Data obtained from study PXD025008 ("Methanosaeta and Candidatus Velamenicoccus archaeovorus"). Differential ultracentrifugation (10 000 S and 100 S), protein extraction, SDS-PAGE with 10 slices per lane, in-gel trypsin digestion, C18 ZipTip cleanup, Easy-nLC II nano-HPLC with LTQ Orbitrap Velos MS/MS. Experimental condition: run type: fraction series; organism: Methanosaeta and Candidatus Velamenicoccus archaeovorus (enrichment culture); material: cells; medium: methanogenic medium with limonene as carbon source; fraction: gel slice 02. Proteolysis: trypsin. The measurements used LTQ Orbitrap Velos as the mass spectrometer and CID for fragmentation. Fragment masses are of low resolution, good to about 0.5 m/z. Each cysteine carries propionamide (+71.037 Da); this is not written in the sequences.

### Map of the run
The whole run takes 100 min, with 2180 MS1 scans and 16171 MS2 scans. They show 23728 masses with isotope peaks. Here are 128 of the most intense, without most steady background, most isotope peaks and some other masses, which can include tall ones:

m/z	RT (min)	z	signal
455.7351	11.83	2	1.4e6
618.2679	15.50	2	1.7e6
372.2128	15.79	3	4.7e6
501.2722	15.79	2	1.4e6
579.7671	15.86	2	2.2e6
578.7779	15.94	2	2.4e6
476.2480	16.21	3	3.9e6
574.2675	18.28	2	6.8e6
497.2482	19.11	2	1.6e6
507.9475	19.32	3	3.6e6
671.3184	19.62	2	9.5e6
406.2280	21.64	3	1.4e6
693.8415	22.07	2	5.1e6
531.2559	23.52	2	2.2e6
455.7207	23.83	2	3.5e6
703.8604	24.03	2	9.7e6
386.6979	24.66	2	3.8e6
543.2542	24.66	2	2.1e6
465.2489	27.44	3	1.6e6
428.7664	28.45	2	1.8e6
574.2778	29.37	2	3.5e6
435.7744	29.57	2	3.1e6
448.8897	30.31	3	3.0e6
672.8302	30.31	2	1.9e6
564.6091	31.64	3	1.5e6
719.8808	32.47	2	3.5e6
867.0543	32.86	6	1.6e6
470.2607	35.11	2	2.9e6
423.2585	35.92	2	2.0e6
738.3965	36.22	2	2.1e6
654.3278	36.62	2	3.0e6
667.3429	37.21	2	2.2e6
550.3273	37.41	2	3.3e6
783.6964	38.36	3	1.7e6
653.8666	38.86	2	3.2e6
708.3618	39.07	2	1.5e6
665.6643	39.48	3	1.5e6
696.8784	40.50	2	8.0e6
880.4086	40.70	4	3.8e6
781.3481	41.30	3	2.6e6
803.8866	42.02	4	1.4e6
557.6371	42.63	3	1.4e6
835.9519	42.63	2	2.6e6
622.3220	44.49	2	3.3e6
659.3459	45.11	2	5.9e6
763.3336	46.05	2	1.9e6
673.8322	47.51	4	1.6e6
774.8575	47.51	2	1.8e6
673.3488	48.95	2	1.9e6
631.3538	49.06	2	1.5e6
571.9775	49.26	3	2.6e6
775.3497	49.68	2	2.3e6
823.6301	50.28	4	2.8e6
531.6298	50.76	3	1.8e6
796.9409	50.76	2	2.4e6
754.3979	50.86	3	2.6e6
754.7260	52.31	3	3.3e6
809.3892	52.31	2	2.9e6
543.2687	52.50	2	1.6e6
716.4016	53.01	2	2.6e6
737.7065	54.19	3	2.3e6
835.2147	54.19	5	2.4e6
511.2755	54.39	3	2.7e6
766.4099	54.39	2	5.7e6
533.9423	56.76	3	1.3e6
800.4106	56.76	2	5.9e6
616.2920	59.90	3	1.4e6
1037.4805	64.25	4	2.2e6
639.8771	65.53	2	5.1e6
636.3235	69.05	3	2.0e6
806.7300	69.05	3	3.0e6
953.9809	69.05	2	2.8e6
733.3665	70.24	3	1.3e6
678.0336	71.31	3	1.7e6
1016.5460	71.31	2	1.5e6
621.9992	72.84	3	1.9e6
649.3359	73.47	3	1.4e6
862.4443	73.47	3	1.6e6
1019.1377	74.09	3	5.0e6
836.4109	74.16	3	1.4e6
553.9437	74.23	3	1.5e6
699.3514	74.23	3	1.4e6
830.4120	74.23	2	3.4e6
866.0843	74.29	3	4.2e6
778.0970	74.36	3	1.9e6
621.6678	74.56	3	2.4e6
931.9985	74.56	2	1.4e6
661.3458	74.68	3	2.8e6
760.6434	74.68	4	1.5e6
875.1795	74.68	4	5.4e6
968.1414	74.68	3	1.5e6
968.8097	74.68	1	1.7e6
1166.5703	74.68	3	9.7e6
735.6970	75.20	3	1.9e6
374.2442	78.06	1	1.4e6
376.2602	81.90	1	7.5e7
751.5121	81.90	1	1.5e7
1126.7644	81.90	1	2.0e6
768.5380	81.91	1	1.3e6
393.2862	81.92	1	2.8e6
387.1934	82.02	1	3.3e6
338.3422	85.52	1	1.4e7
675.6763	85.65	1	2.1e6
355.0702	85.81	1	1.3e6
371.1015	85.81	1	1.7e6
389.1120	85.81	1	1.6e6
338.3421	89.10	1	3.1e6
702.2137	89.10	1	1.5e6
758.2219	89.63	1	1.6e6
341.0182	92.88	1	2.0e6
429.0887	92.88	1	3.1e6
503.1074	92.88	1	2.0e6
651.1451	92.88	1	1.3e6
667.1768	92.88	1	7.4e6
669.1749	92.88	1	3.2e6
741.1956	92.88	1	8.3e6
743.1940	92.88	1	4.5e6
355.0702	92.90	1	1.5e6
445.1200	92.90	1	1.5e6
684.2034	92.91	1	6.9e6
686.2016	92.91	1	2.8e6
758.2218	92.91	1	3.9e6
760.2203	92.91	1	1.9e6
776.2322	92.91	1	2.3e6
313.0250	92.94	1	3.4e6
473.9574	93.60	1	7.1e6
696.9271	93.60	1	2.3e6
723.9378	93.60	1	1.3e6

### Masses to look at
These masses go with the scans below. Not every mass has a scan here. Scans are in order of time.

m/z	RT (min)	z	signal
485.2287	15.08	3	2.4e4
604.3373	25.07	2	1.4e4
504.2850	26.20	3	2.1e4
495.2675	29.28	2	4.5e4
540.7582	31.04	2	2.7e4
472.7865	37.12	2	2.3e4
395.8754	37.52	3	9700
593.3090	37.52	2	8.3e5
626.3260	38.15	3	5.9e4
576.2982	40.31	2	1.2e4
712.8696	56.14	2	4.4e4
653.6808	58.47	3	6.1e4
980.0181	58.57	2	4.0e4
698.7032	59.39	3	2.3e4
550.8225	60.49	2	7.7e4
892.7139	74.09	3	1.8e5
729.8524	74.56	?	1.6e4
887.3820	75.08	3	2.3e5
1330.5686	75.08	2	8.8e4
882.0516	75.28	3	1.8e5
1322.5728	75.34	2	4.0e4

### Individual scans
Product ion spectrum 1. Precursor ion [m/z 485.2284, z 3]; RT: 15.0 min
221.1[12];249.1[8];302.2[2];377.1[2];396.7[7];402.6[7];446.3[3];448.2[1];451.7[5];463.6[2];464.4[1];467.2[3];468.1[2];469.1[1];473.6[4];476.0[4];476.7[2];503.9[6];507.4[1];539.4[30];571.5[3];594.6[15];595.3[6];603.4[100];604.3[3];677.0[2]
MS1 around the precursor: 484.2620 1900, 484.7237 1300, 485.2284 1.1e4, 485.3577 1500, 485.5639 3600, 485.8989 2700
Best candidate: TFQADEM[Oxidation]AGSKPR
Match confidence: 90%
Not ruled out: none
Identified fragments:
446.3: y8^2
503.9: y9^2
539.4: y10^2
603.4: y11^2
402.6: y11^3
451.7: y12^3
249.1: b2
377.1: b3
221.1: a2
594.6: y11-H2O^2 or y11-NH3^2

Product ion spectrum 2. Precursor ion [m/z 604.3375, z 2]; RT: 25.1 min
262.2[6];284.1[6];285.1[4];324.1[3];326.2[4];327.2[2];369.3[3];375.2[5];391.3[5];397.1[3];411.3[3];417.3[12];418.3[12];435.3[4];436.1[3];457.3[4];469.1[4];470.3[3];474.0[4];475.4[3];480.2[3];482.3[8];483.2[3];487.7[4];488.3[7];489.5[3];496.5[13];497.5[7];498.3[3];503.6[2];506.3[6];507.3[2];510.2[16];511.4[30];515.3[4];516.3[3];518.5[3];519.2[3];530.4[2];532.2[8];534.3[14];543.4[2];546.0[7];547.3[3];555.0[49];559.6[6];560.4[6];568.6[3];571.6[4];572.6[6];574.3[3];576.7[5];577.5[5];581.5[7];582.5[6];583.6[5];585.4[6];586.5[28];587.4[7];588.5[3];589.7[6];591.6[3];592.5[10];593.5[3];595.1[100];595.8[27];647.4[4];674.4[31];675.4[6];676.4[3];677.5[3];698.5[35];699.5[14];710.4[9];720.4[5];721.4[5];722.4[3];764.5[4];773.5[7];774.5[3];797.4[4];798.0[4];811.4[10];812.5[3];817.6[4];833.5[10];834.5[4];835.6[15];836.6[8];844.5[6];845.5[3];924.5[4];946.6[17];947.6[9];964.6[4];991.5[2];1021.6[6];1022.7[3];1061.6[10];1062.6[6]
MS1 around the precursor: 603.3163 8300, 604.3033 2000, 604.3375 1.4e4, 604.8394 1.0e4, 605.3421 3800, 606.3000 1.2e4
Best candidate: VSGEHPILIDK
Match confidence: 99%
Not ruled out: none
Identified fragments:
262.2: y2
375.2: y3
488.3: y4
698.5: y6
835.6: y7
964.6: y8
1021.6: y9
511.4: y9^2
555.0: y10^2
510.2: b5
720.4: b7
833.5: b8
417.3: b8^2
946.6: b9
1061.6: b10
595.1: precursor-H2O^2
699.5: y6 13C
834.5: b8 13C
836.6: y7 13C
947.6: b9 13C
1022.7: y9 13C
1062.6: b10 13C

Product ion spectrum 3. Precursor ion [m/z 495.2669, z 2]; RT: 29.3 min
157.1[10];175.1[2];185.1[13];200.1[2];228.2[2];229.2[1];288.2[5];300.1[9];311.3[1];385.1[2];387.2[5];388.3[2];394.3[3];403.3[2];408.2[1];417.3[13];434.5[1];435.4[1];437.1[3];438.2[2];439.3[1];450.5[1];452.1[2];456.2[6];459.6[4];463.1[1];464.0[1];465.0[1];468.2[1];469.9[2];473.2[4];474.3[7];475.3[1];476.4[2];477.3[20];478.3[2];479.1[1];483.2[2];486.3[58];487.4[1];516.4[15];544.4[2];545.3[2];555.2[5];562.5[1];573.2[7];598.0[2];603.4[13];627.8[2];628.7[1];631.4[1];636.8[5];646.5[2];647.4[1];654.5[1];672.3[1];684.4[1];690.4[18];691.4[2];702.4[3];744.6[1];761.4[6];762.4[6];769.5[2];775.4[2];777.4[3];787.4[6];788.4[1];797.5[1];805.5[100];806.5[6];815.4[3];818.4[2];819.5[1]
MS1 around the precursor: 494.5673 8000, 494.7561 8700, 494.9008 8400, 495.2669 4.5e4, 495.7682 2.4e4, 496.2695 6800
Best candidate: AIDSSVELR
Match confidence: 99%
Not ruled out: none
Identified fragments:
288.2: y2
417.3: y3
516.4: y4
603.4: y5
690.4: y6
805.5: y7
403.3: y7^2
185.1: b2
300.1: b3
387.2: b4
474.3: b5
573.2: b6
702.4: b7
815.4: b8
456.2: b5-H2O
545.3: a6
157.1: a2 or y1-H2O
486.3: precursor-H2O^2
388.3: b4 13C
475.3: b5 13C
691.4: y6 13C
806.5: y7 13C

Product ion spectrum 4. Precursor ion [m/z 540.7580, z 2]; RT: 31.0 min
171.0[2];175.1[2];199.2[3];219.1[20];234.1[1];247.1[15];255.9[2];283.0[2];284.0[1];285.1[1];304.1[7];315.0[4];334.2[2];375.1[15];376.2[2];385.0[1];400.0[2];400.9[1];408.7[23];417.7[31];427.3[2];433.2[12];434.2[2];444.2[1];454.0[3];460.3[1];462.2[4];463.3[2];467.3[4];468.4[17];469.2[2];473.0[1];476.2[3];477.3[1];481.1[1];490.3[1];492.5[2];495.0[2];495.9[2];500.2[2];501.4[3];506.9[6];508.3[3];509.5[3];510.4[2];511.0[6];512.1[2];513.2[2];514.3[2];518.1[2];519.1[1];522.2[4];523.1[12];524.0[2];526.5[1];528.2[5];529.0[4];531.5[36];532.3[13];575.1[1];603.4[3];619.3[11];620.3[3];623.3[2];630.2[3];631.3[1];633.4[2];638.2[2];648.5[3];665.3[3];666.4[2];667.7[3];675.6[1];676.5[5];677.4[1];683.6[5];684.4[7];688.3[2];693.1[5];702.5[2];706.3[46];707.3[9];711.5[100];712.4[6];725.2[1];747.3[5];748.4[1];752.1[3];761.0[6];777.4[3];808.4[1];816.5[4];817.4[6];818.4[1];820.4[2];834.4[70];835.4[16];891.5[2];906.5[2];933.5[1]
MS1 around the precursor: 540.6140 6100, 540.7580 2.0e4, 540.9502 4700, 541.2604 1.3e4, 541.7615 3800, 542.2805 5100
Best candidate: VM[Oxidation]SERSAER
Match confidence: 85%
Not ruled out: another sequence or form (confidence 15%)
Identified fragments:
175.1: y1
304.1: y2
375.1: y3
462.2: y4
747.3: y6
834.4: y7
417.7: y7^2
247.1: b2
619.3: b5
706.3: b6
777.4: b7
906.5: b8
817.4: y7-NH3
408.7: y7-H2O^2
219.1: a2
531.5: precursor-H2O^2
376.2: y3 13C
620.3: b5 13C
707.3: b6 13C
748.4: y6 13C
818.4: y7-NH3 13C
835.4: y7 13C

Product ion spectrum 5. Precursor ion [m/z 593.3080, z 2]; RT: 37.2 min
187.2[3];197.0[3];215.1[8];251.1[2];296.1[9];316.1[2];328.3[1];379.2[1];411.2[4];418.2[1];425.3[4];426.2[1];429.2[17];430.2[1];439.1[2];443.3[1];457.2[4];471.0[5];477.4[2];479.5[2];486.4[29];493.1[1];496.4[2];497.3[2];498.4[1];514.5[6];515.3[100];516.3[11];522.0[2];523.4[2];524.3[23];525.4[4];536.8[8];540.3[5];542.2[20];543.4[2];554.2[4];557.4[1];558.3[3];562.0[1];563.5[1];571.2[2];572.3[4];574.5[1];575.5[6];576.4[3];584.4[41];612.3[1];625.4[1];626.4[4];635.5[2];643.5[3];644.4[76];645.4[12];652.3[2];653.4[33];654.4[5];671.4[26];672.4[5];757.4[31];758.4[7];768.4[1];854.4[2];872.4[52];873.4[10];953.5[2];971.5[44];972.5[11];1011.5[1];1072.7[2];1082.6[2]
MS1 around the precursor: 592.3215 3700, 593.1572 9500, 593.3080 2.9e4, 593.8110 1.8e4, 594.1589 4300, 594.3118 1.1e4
Best candidate: LTVDLEPNER
Match confidence: 99%
Not ruled out: none
Identified fragments:
418.2: y3
515.3: y4
644.4: y5
757.4: y6
872.4: y7
971.5: y8
486.4: y8^2
1072.7: y9
536.8: y9^2
215.1: b2
429.2: b4
542.2: b5
671.4: b6
768.4: b7
1011.5: b9
626.4: y5-H2O
197.0: b2-H2O
296.1: b3-H2O
411.2: b4-H2O
524.3: b5-H2O
653.4: b6-H2O
187.2: a2
643.5: a6
584.4: precursor-H2O^2
430.2: b4 13C
516.3: y4 13C
525.4: b5-H2O 13C
543.4: b5 13C
645.4: y5 13C
672.4: b6 13C
758.4: y6 13C
873.4: y7 13C
972.5: y8 13C

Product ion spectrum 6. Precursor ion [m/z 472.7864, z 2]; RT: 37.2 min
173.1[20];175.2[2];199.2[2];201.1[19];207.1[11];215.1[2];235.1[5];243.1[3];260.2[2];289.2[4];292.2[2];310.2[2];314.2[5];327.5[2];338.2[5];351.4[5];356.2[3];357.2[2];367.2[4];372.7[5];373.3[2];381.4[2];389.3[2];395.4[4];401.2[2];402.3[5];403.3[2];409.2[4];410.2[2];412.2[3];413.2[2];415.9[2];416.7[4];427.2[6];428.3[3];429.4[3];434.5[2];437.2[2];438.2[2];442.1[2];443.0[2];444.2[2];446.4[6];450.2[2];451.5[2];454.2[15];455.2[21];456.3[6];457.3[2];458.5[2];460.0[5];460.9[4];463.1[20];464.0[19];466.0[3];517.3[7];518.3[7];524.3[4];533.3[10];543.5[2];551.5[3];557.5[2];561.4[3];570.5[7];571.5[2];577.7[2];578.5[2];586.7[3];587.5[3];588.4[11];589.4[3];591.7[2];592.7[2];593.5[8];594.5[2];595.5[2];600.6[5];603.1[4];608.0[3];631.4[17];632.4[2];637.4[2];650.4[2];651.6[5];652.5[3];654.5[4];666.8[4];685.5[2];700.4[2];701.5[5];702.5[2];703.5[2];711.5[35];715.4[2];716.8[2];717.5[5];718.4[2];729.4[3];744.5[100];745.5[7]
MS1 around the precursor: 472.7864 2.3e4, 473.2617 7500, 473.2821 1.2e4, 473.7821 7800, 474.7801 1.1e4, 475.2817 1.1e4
Best candidate: TVIIEEIK
Match confidence: 98%
Not ruled out: none
Identified fragments:
518.3: y4
631.4: y5
744.5: y6
201.1: b2
314.2: b3
427.2: b4
173.1: a2
632.4: y5 13C
745.5: y6 13C

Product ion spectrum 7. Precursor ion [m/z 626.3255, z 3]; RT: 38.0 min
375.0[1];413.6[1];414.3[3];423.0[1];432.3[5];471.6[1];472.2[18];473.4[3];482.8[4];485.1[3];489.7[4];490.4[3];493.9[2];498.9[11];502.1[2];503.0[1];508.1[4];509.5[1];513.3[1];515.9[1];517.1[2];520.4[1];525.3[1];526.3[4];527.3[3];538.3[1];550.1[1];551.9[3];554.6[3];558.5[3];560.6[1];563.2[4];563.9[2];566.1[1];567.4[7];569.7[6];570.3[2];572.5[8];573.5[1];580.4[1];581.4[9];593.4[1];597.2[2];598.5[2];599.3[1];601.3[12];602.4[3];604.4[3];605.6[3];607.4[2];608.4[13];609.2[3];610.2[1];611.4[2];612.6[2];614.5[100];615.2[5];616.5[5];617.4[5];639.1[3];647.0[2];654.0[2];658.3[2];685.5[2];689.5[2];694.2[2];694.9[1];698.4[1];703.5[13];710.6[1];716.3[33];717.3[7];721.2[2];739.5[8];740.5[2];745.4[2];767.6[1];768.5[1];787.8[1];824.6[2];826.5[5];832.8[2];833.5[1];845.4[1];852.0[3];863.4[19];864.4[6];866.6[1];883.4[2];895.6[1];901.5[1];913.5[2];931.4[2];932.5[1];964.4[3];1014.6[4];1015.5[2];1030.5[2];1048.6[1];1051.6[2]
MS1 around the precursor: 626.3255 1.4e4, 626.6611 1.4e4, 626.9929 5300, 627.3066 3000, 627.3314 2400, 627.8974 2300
Best candidate: LVKGEVISSTFDEPAER
Match confidence: 99%
Not ruled out: none
Identified fragments:
472.2: y4
601.3: y5
716.3: y6
863.4: y7
964.4: y8
482.8: y8^2
1051.6: y9
526.3: y9^2
569.7: y10^2
739.5: b7
826.5: b8
913.5: b9
1014.6: b10
581.4: b11^2
703.5: b13^2
852.0: b16^2
608.4: b6-H2O
498.9: b10-H2O^2
473.4: y4 13C
602.4: y5 13C
717.3: y6 13C
864.4: y7 13C
1015.5: b10 13C

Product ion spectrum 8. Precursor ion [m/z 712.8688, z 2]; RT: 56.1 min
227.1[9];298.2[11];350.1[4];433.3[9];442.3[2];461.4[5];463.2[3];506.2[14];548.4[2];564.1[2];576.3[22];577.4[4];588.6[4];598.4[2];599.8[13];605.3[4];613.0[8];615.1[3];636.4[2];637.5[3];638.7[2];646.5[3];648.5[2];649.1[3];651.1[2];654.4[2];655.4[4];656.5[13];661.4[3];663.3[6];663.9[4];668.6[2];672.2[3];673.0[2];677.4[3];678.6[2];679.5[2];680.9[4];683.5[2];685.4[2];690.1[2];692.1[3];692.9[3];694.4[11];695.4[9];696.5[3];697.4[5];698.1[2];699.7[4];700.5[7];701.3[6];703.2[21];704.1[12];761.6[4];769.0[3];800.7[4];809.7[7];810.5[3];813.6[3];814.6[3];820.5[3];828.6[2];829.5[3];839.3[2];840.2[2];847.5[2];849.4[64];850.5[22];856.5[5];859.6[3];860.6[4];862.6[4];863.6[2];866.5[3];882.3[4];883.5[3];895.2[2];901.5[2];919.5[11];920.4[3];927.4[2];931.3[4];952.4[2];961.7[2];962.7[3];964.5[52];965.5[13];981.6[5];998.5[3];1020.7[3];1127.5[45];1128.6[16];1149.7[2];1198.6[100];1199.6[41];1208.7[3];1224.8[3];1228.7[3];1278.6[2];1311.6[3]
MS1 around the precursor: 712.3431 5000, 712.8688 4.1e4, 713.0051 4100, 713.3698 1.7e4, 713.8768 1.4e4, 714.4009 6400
Best candidate: ILAYDPFVTEEK
Match confidence: 99%
Not ruled out: none
Identified fragments:
506.2: y4
605.3: y5
849.4: y7
964.5: y8
1127.5: y9
1198.6: y10
599.8: y10^2
1311.6: y11
656.5: y11^2
227.1: b2
298.2: b3
461.4: b4
576.3: b5
820.5: b7
919.5: b8
1020.7: b9
1278.6: b11
655.4: b6-H2O
901.5: b8-H2O
433.3: a4
548.4: a5
577.4: b5 13C
850.5: y7 13C
920.4: b8 13C
965.5: y8 13C
1128.6: y9 13C
1199.6: y10 13C

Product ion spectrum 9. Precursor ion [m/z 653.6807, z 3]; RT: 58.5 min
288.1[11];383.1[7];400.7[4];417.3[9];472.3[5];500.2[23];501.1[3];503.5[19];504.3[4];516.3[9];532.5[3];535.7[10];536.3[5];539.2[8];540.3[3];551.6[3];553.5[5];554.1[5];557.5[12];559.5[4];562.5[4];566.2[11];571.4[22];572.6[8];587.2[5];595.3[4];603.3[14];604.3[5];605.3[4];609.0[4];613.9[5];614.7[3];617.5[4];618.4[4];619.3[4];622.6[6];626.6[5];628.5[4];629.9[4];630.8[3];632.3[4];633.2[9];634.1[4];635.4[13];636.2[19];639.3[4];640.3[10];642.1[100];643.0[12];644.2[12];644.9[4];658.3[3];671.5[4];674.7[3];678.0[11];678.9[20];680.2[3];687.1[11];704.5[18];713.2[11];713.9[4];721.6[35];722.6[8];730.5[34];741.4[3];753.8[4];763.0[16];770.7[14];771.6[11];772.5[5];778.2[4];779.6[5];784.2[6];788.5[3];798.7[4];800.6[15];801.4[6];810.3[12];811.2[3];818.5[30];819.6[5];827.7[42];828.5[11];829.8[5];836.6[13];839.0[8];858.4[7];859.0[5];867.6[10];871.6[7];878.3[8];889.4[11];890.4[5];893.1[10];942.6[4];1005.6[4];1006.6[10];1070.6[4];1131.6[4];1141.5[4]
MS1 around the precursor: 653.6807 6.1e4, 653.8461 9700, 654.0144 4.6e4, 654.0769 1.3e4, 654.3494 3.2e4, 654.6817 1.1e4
Best candidate: WTLVSAGLNQANTSVEIR
Match confidence: 99%
Not ruled out: none
Identified fragments:
417.3: y3
516.3: y4
603.3: y5
704.5: y6
818.5: y7
889.4: y8
1131.6: y10
566.2: y10^2
687.1: y13^2
730.5: y14^2
500.2: b4
587.2: b5
658.3: b6
942.6: b9
1070.6: b10
535.7: b10^2
1141.5: b11
571.4: b11^2
678.9: b13^2
893.1: b17^2
557.5: y10-H2O^2
678.0: y13-H2O^2
640.3: b6-H2O
763.0: b15-H2O^2
288.1: b2 or y2
827.7: b16-H2O^2 or y16-H2O^2
836.6: y16^2 or b16^2
501.1: b4 13C
604.3: y5 13C
819.6: y7 13C
890.4: y8 13C

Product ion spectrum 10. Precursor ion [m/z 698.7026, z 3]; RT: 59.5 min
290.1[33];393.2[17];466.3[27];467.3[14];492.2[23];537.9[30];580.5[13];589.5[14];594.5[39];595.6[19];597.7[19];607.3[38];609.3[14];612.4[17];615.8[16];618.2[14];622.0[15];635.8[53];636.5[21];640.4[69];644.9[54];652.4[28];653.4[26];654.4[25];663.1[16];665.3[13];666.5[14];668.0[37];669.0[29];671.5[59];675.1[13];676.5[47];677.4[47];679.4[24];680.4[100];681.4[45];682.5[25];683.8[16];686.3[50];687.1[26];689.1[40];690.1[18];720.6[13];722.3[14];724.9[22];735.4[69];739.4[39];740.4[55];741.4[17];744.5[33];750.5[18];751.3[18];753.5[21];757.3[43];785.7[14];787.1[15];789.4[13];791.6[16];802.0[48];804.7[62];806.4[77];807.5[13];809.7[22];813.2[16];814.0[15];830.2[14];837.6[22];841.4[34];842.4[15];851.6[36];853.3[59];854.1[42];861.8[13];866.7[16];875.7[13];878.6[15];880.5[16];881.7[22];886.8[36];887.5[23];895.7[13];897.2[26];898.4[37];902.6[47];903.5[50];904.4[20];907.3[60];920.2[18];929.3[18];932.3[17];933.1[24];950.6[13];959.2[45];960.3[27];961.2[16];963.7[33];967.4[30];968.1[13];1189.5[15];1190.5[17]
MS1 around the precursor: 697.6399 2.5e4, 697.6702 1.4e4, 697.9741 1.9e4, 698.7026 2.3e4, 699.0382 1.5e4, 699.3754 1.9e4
Best candidate: APLEAAHLGVDLTAQDVAFR
Match confidence: 99%
Not ruled out: none
Identified fragments:
393.2: y3
492.2: y4
607.3: y5
735.4: y6
806.4: y7
907.3: y8
963.7: y18^2
537.9: b11^2
594.5: b12^2
644.9: b13^2
680.4: b14^2
744.5: b15^2
802.0: b16^2
851.6: b17^2
886.8: b18^2
807.5: y7 13C

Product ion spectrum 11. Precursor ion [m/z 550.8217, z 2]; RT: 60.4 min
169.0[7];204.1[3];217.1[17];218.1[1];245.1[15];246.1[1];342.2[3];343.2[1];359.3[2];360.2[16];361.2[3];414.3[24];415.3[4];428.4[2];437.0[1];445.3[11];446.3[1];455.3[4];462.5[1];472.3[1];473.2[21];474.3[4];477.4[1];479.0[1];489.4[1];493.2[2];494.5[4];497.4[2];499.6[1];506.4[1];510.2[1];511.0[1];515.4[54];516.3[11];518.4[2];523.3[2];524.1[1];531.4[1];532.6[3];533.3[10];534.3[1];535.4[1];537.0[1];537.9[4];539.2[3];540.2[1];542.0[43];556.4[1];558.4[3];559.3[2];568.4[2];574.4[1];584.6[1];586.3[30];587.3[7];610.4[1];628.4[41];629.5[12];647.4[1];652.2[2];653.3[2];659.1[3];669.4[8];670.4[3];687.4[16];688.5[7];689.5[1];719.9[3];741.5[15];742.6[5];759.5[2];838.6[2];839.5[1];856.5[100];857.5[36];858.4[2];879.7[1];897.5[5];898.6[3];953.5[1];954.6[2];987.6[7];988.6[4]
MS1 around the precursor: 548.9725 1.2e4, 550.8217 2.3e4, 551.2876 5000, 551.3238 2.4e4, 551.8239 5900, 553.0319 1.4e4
Best candidate: IMDLLTPIGK
Match confidence: 99%
Not ruled out: none
Identified fragments:
204.1: y2
414.3: y4
515.4: y5
628.4: y6
741.5: y7
856.5: y8
987.6: y9
494.5: y9^2
245.1: b2
360.2: b3
473.2: b4
586.3: b5
687.4: b6
897.5: b8
838.6: y8-H2O
342.2: b3-H2O
455.3: b4-H2O
669.4: b6-H2O
217.1: a2
445.3: a4
558.4: a5
542.0: precursor-H2O^2
361.2: b3 13C
415.3: y4 13C
474.3: b4 13C
516.3: y5 13C
587.3: b5 13C
629.5: y6 13C
670.4: b6-H2O 13C
688.5: b6 13C
742.6: y7 13C
857.5: y8 13C
898.6: b8 13C
988.6: y9 13C

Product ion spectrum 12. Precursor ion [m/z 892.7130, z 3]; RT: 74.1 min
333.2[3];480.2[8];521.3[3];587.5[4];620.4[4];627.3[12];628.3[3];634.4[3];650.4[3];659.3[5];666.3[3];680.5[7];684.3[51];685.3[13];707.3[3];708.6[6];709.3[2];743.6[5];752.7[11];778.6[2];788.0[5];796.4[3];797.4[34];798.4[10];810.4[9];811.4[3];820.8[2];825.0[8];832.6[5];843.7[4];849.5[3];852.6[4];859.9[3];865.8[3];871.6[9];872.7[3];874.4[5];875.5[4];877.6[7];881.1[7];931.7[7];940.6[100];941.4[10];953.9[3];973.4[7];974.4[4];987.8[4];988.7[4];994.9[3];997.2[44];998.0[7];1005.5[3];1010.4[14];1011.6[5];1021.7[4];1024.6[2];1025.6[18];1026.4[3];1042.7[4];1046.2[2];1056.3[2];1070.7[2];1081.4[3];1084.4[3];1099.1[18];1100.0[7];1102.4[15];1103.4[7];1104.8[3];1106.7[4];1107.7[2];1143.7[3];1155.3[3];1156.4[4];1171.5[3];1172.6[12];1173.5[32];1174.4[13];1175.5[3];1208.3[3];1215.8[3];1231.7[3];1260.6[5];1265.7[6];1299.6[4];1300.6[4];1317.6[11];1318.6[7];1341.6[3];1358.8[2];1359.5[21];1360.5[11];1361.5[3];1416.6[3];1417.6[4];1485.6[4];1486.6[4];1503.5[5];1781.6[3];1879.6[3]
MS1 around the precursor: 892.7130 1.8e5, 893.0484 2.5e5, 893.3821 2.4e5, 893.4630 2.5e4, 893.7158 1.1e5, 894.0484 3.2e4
Best candidate: VM[Oxidation]ADDFDYEAWGSYNVIGFM[Oxidation]ADK
Match confidence: 99%
Not ruled out: none
Identified fragments:
333.2: y3
480.2: y4
627.3: y5
684.3: y6
797.4: y7
1010.4: y9
1260.6: y11
1317.6: y12
659.3: y12^2
788.0: y14^2
852.6: y15^2
810.4: b7
973.4: b8
1102.4: b9
1359.5: b11
1416.6: b12
940.6: b16^2
997.2: b17^2
1025.6: b18^2
1099.1: b19^2
1172.6: b20^2
1265.7: b22^2
666.3: y6-H2O
1299.6: y12-H2O
1084.4: b9-H2O
1341.6: b11-H2O
825.0: b14-H2O^2
752.7: y13^2 or b13^2
1173.5: b10 or y10
628.3: y5 13C
685.3: y6 13C
798.4: y7 13C
811.4: b7 13C
974.4: b8 13C
1011.6: y9 13C
1103.4: b9 13C
1318.6: y12 13C
1360.5: b11 13C

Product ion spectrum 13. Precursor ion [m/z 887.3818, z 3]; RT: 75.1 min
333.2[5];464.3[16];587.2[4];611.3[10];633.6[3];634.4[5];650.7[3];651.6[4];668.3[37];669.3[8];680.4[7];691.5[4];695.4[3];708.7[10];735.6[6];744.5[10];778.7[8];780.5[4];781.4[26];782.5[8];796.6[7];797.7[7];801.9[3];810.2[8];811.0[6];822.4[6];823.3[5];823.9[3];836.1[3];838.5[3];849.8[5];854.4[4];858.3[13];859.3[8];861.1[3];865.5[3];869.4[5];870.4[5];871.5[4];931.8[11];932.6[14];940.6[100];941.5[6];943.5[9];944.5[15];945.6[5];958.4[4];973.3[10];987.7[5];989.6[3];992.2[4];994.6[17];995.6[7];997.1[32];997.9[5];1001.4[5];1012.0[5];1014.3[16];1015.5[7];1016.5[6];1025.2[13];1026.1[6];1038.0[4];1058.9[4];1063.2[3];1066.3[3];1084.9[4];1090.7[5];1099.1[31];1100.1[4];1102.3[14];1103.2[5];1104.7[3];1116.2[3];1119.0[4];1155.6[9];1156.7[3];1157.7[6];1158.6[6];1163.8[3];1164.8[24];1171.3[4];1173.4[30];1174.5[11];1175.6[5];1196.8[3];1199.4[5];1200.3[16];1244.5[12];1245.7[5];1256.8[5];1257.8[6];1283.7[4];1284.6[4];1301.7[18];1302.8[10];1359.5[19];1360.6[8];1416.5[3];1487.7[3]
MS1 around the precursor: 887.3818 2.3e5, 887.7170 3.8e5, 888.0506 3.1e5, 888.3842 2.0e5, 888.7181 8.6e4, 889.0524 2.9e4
Relative to scan 12, the neutral mass is about 15.99 Da lighter. Shared peaks include that scan's b8, b9, b11, b12, b16^2, b17^2, b19^2 and y3. Shifted by that mass, divided by the ion's charge: that scan's b20^2 to 1164.8, y4 to 464.3, y5 to 611.3, y6 to 668.3, y7 to 781.4.
Best candidate: VM[Oxidation]ADDFDYEAWGSYNVIGFMADK
Match confidence: 99%
Not ruled out: none
Identified fragments:
333.2: y3
464.3: y4
611.3: y5
668.3: y6
781.4: y7
994.6: y9
1157.7: y10
1244.5: y11
1301.7: y12
1487.7: y13
744.5: y13^2
695.4: b6
810.2: b7
973.3: b8
1102.3: b9
1173.4: b10
1359.5: b11
1416.5: b12
708.7: b12^2
940.6: b16^2
997.1: b17^2
1099.1: b19^2
1164.8: b20^2
1200.3: b21^2
1155.6: b20-H2O^2 or b10-H2O
669.3: y6 13C
782.5: y7 13C
995.6: y9 13C
1103.2: b9 13C
1174.5: b10 13C
1245.7: y11 13C
1302.8: y12 13C
1360.6: b11 13C

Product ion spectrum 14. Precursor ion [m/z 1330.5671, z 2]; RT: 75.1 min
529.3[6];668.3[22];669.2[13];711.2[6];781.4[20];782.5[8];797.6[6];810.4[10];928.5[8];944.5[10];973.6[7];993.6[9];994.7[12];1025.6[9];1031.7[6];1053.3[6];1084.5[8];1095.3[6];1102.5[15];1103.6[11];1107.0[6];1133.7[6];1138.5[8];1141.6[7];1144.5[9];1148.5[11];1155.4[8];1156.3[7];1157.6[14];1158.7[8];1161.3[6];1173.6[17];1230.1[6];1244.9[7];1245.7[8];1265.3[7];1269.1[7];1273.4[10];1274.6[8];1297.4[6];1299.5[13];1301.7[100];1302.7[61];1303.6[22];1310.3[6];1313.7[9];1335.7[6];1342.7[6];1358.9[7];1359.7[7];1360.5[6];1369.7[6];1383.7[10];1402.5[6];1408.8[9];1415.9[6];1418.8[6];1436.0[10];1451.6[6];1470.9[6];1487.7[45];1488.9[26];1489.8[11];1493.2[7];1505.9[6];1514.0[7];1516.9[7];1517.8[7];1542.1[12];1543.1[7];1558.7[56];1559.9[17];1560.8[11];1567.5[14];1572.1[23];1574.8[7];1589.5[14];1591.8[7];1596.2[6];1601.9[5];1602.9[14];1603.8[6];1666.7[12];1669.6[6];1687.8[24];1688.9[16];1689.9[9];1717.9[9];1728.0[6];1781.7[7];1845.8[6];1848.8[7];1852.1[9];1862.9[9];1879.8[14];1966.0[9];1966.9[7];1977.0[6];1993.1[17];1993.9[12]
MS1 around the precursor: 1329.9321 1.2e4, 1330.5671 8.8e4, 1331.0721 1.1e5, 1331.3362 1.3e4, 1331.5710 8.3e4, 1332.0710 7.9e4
Same neutral mass as scan 13, at another charge and at about the same time. The peaks in common include that scan's b9, b10, y6, y7, y9, y10, y12 and y13.
Best candidate: VM[Oxidation]ADDFDYEAWGSYNVIGFMADK
Match confidence: 99%
Not ruled out: none
Identified fragments:
668.3: y6
781.4: y7
994.7: y9
1157.6: y10
1301.7: y12
1487.7: y13
1558.7: y14
1687.8: y15
1966.0: y17
810.4: b7
1102.5: b9
1173.6: b10
1666.7: b14
1879.8: b16
1084.5: b9-H2O
1155.4: b10-H2O
782.5: y7 13C
1103.6: b9 13C
1156.3: b10-H2O 13C
1158.7: y10 13C
1302.7: y12 13C
1488.9: y13 13C
1559.9: y14 13C
1688.9: y15 13C
1966.9: y17 13C

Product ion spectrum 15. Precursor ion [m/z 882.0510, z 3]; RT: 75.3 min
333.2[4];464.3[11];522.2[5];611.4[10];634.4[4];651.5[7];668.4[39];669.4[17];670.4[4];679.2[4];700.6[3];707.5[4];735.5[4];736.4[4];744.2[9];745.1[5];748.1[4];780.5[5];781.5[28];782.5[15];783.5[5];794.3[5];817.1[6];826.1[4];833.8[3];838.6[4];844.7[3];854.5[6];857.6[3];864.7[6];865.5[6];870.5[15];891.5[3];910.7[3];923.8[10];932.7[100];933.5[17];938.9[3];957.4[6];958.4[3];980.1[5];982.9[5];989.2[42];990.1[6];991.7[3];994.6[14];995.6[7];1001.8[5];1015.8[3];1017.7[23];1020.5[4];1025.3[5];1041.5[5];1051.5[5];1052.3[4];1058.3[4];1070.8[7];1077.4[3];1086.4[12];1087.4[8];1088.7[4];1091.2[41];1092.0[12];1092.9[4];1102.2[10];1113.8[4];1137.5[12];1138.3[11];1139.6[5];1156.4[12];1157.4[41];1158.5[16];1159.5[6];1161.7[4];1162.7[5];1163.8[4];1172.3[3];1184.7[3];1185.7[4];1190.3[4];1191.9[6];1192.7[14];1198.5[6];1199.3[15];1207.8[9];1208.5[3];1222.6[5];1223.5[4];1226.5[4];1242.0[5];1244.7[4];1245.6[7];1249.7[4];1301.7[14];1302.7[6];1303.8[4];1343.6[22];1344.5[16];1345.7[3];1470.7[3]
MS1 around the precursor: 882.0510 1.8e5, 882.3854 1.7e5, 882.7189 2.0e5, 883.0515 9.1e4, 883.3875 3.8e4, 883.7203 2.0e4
Against scan 14, the neutral mass is about 15.99 Da lighter. Recurring here: that scan's y6, y7, y9 and y12. Shifted by that mass: that scan's b7 to 794.3, b9 to 1086.4.
Best candidate: VMADDFDYEAWGSYNVIGFMADK
Match confidence: 99%
Not ruled out: none
Identified fragments:
333.2: y3
464.3: y4
611.4: y5
668.4: y6
781.5: y7
994.6: y9
1244.7: y11
1301.7: y12
1172.3: y20^2
1207.8: y21^2
679.2: b6
794.3: b7
957.4: b8
1086.4: b9
1343.6: b11
932.7: b16^2
989.2: b17^2
1017.7: b18^2
1091.2: b19^2
1156.4: b20^2
923.8: b16-H2O^2
744.2: b13^2 or y13^2
1157.4: b10 or y10
669.4: y6 13C
782.5: y7 13C
958.4: b8 13C
995.6: y9 13C
1087.4: b9 13C
1302.7: y12 13C
1344.5: b11 13C

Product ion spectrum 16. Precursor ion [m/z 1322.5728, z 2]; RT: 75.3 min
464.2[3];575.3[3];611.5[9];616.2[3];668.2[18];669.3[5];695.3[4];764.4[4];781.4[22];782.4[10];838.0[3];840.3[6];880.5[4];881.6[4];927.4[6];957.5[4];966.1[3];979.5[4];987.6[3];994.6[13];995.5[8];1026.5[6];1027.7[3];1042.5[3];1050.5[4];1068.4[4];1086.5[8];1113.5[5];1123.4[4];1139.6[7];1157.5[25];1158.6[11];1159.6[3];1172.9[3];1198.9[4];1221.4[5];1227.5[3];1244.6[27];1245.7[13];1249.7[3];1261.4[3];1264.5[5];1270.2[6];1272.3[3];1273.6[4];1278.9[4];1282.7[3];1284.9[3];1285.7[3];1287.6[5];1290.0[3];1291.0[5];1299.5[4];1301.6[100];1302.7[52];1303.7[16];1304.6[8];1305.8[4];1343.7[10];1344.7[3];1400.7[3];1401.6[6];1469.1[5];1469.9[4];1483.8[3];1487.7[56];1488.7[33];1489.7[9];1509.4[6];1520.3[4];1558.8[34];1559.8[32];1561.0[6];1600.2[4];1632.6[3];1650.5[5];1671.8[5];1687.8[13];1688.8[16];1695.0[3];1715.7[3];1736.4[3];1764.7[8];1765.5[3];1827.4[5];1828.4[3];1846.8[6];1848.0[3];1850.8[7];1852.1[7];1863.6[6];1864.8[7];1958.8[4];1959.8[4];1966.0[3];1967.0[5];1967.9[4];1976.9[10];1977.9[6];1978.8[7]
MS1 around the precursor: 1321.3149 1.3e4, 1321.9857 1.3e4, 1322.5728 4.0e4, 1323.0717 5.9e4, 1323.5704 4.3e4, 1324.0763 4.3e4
The same neutral mass as scan 15, at another charge and at about the same time. Shared peaks include that scan's b11, y4, y5, y6, y7, y9, y11 and y12.
Best candidate: VMADDFDYEAWGSYNVIGFMADK
Match confidence: 99%
Not ruled out: none
Identified fragments:
464.2: y4
611.5: y5
668.2: y6
781.4: y7
880.5: y8
994.6: y9
1244.6: y11
1301.6: y12
1487.7: y13
1558.8: y14
1687.8: y15
1966.0: y17
957.5: b8
1086.5: b9
1343.7: b11
1400.7: b12
1764.7: b15
1976.9: b17
764.4: y7-NH3
1227.5: y11-NH3
1068.4: b9-H2O
1632.6: b14-H2O
1846.8: b16-NH3
1958.8: b17-H2O
1157.5: b10 or y10
669.3: y6 13C
782.4: y7 13C
995.5: y9 13C
1245.7: y11 13C
1302.7: y12 13C
1344.7: b11 13C
1488.7: y13 13C
1559.8: y14 13C
1688.8: y15 13C
1765.5: b15 13C
1848.0: b16-NH3 13C
1977.9: b17 13C

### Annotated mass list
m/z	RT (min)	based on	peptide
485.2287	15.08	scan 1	TFQADEM[Oxidation]AGSKPR
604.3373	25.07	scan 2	VSGEHPILIDK
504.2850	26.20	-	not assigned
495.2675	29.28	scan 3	AIDSSVELR
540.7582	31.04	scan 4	VM[Oxidation]SERSAER
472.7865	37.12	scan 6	TVIIEEIK
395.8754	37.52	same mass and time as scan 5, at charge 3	LTVDLEPNER
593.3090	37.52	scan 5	LTVDLEPNER
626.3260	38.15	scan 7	LVKGEVISSTFDEPAER
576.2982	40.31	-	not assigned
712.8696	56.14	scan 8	ILAYDPFVTEEK
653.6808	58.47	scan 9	WTLVSAGLNQANTSVEIR
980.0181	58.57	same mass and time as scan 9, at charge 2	WTLVSAGLNQANTSVEIR
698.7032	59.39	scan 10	APLEAAHLGVDLTAQDVAFR
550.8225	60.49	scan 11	IMDLLTPIGK
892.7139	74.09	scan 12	VM[Oxidation]ADDFDYEAWGSYNVIGFM[Oxidation]ADK
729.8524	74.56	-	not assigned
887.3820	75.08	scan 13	VM[Oxidation]ADDFDYEAWGSYNVIGFMADK
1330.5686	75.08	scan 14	VM[Oxidation]ADDFDYEAWGSYNVIGFMADK
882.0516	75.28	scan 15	VMADDFDYEAWGSYNVIGFMADK
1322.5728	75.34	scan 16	VMADDFDYEAWGSYNVIGFMADK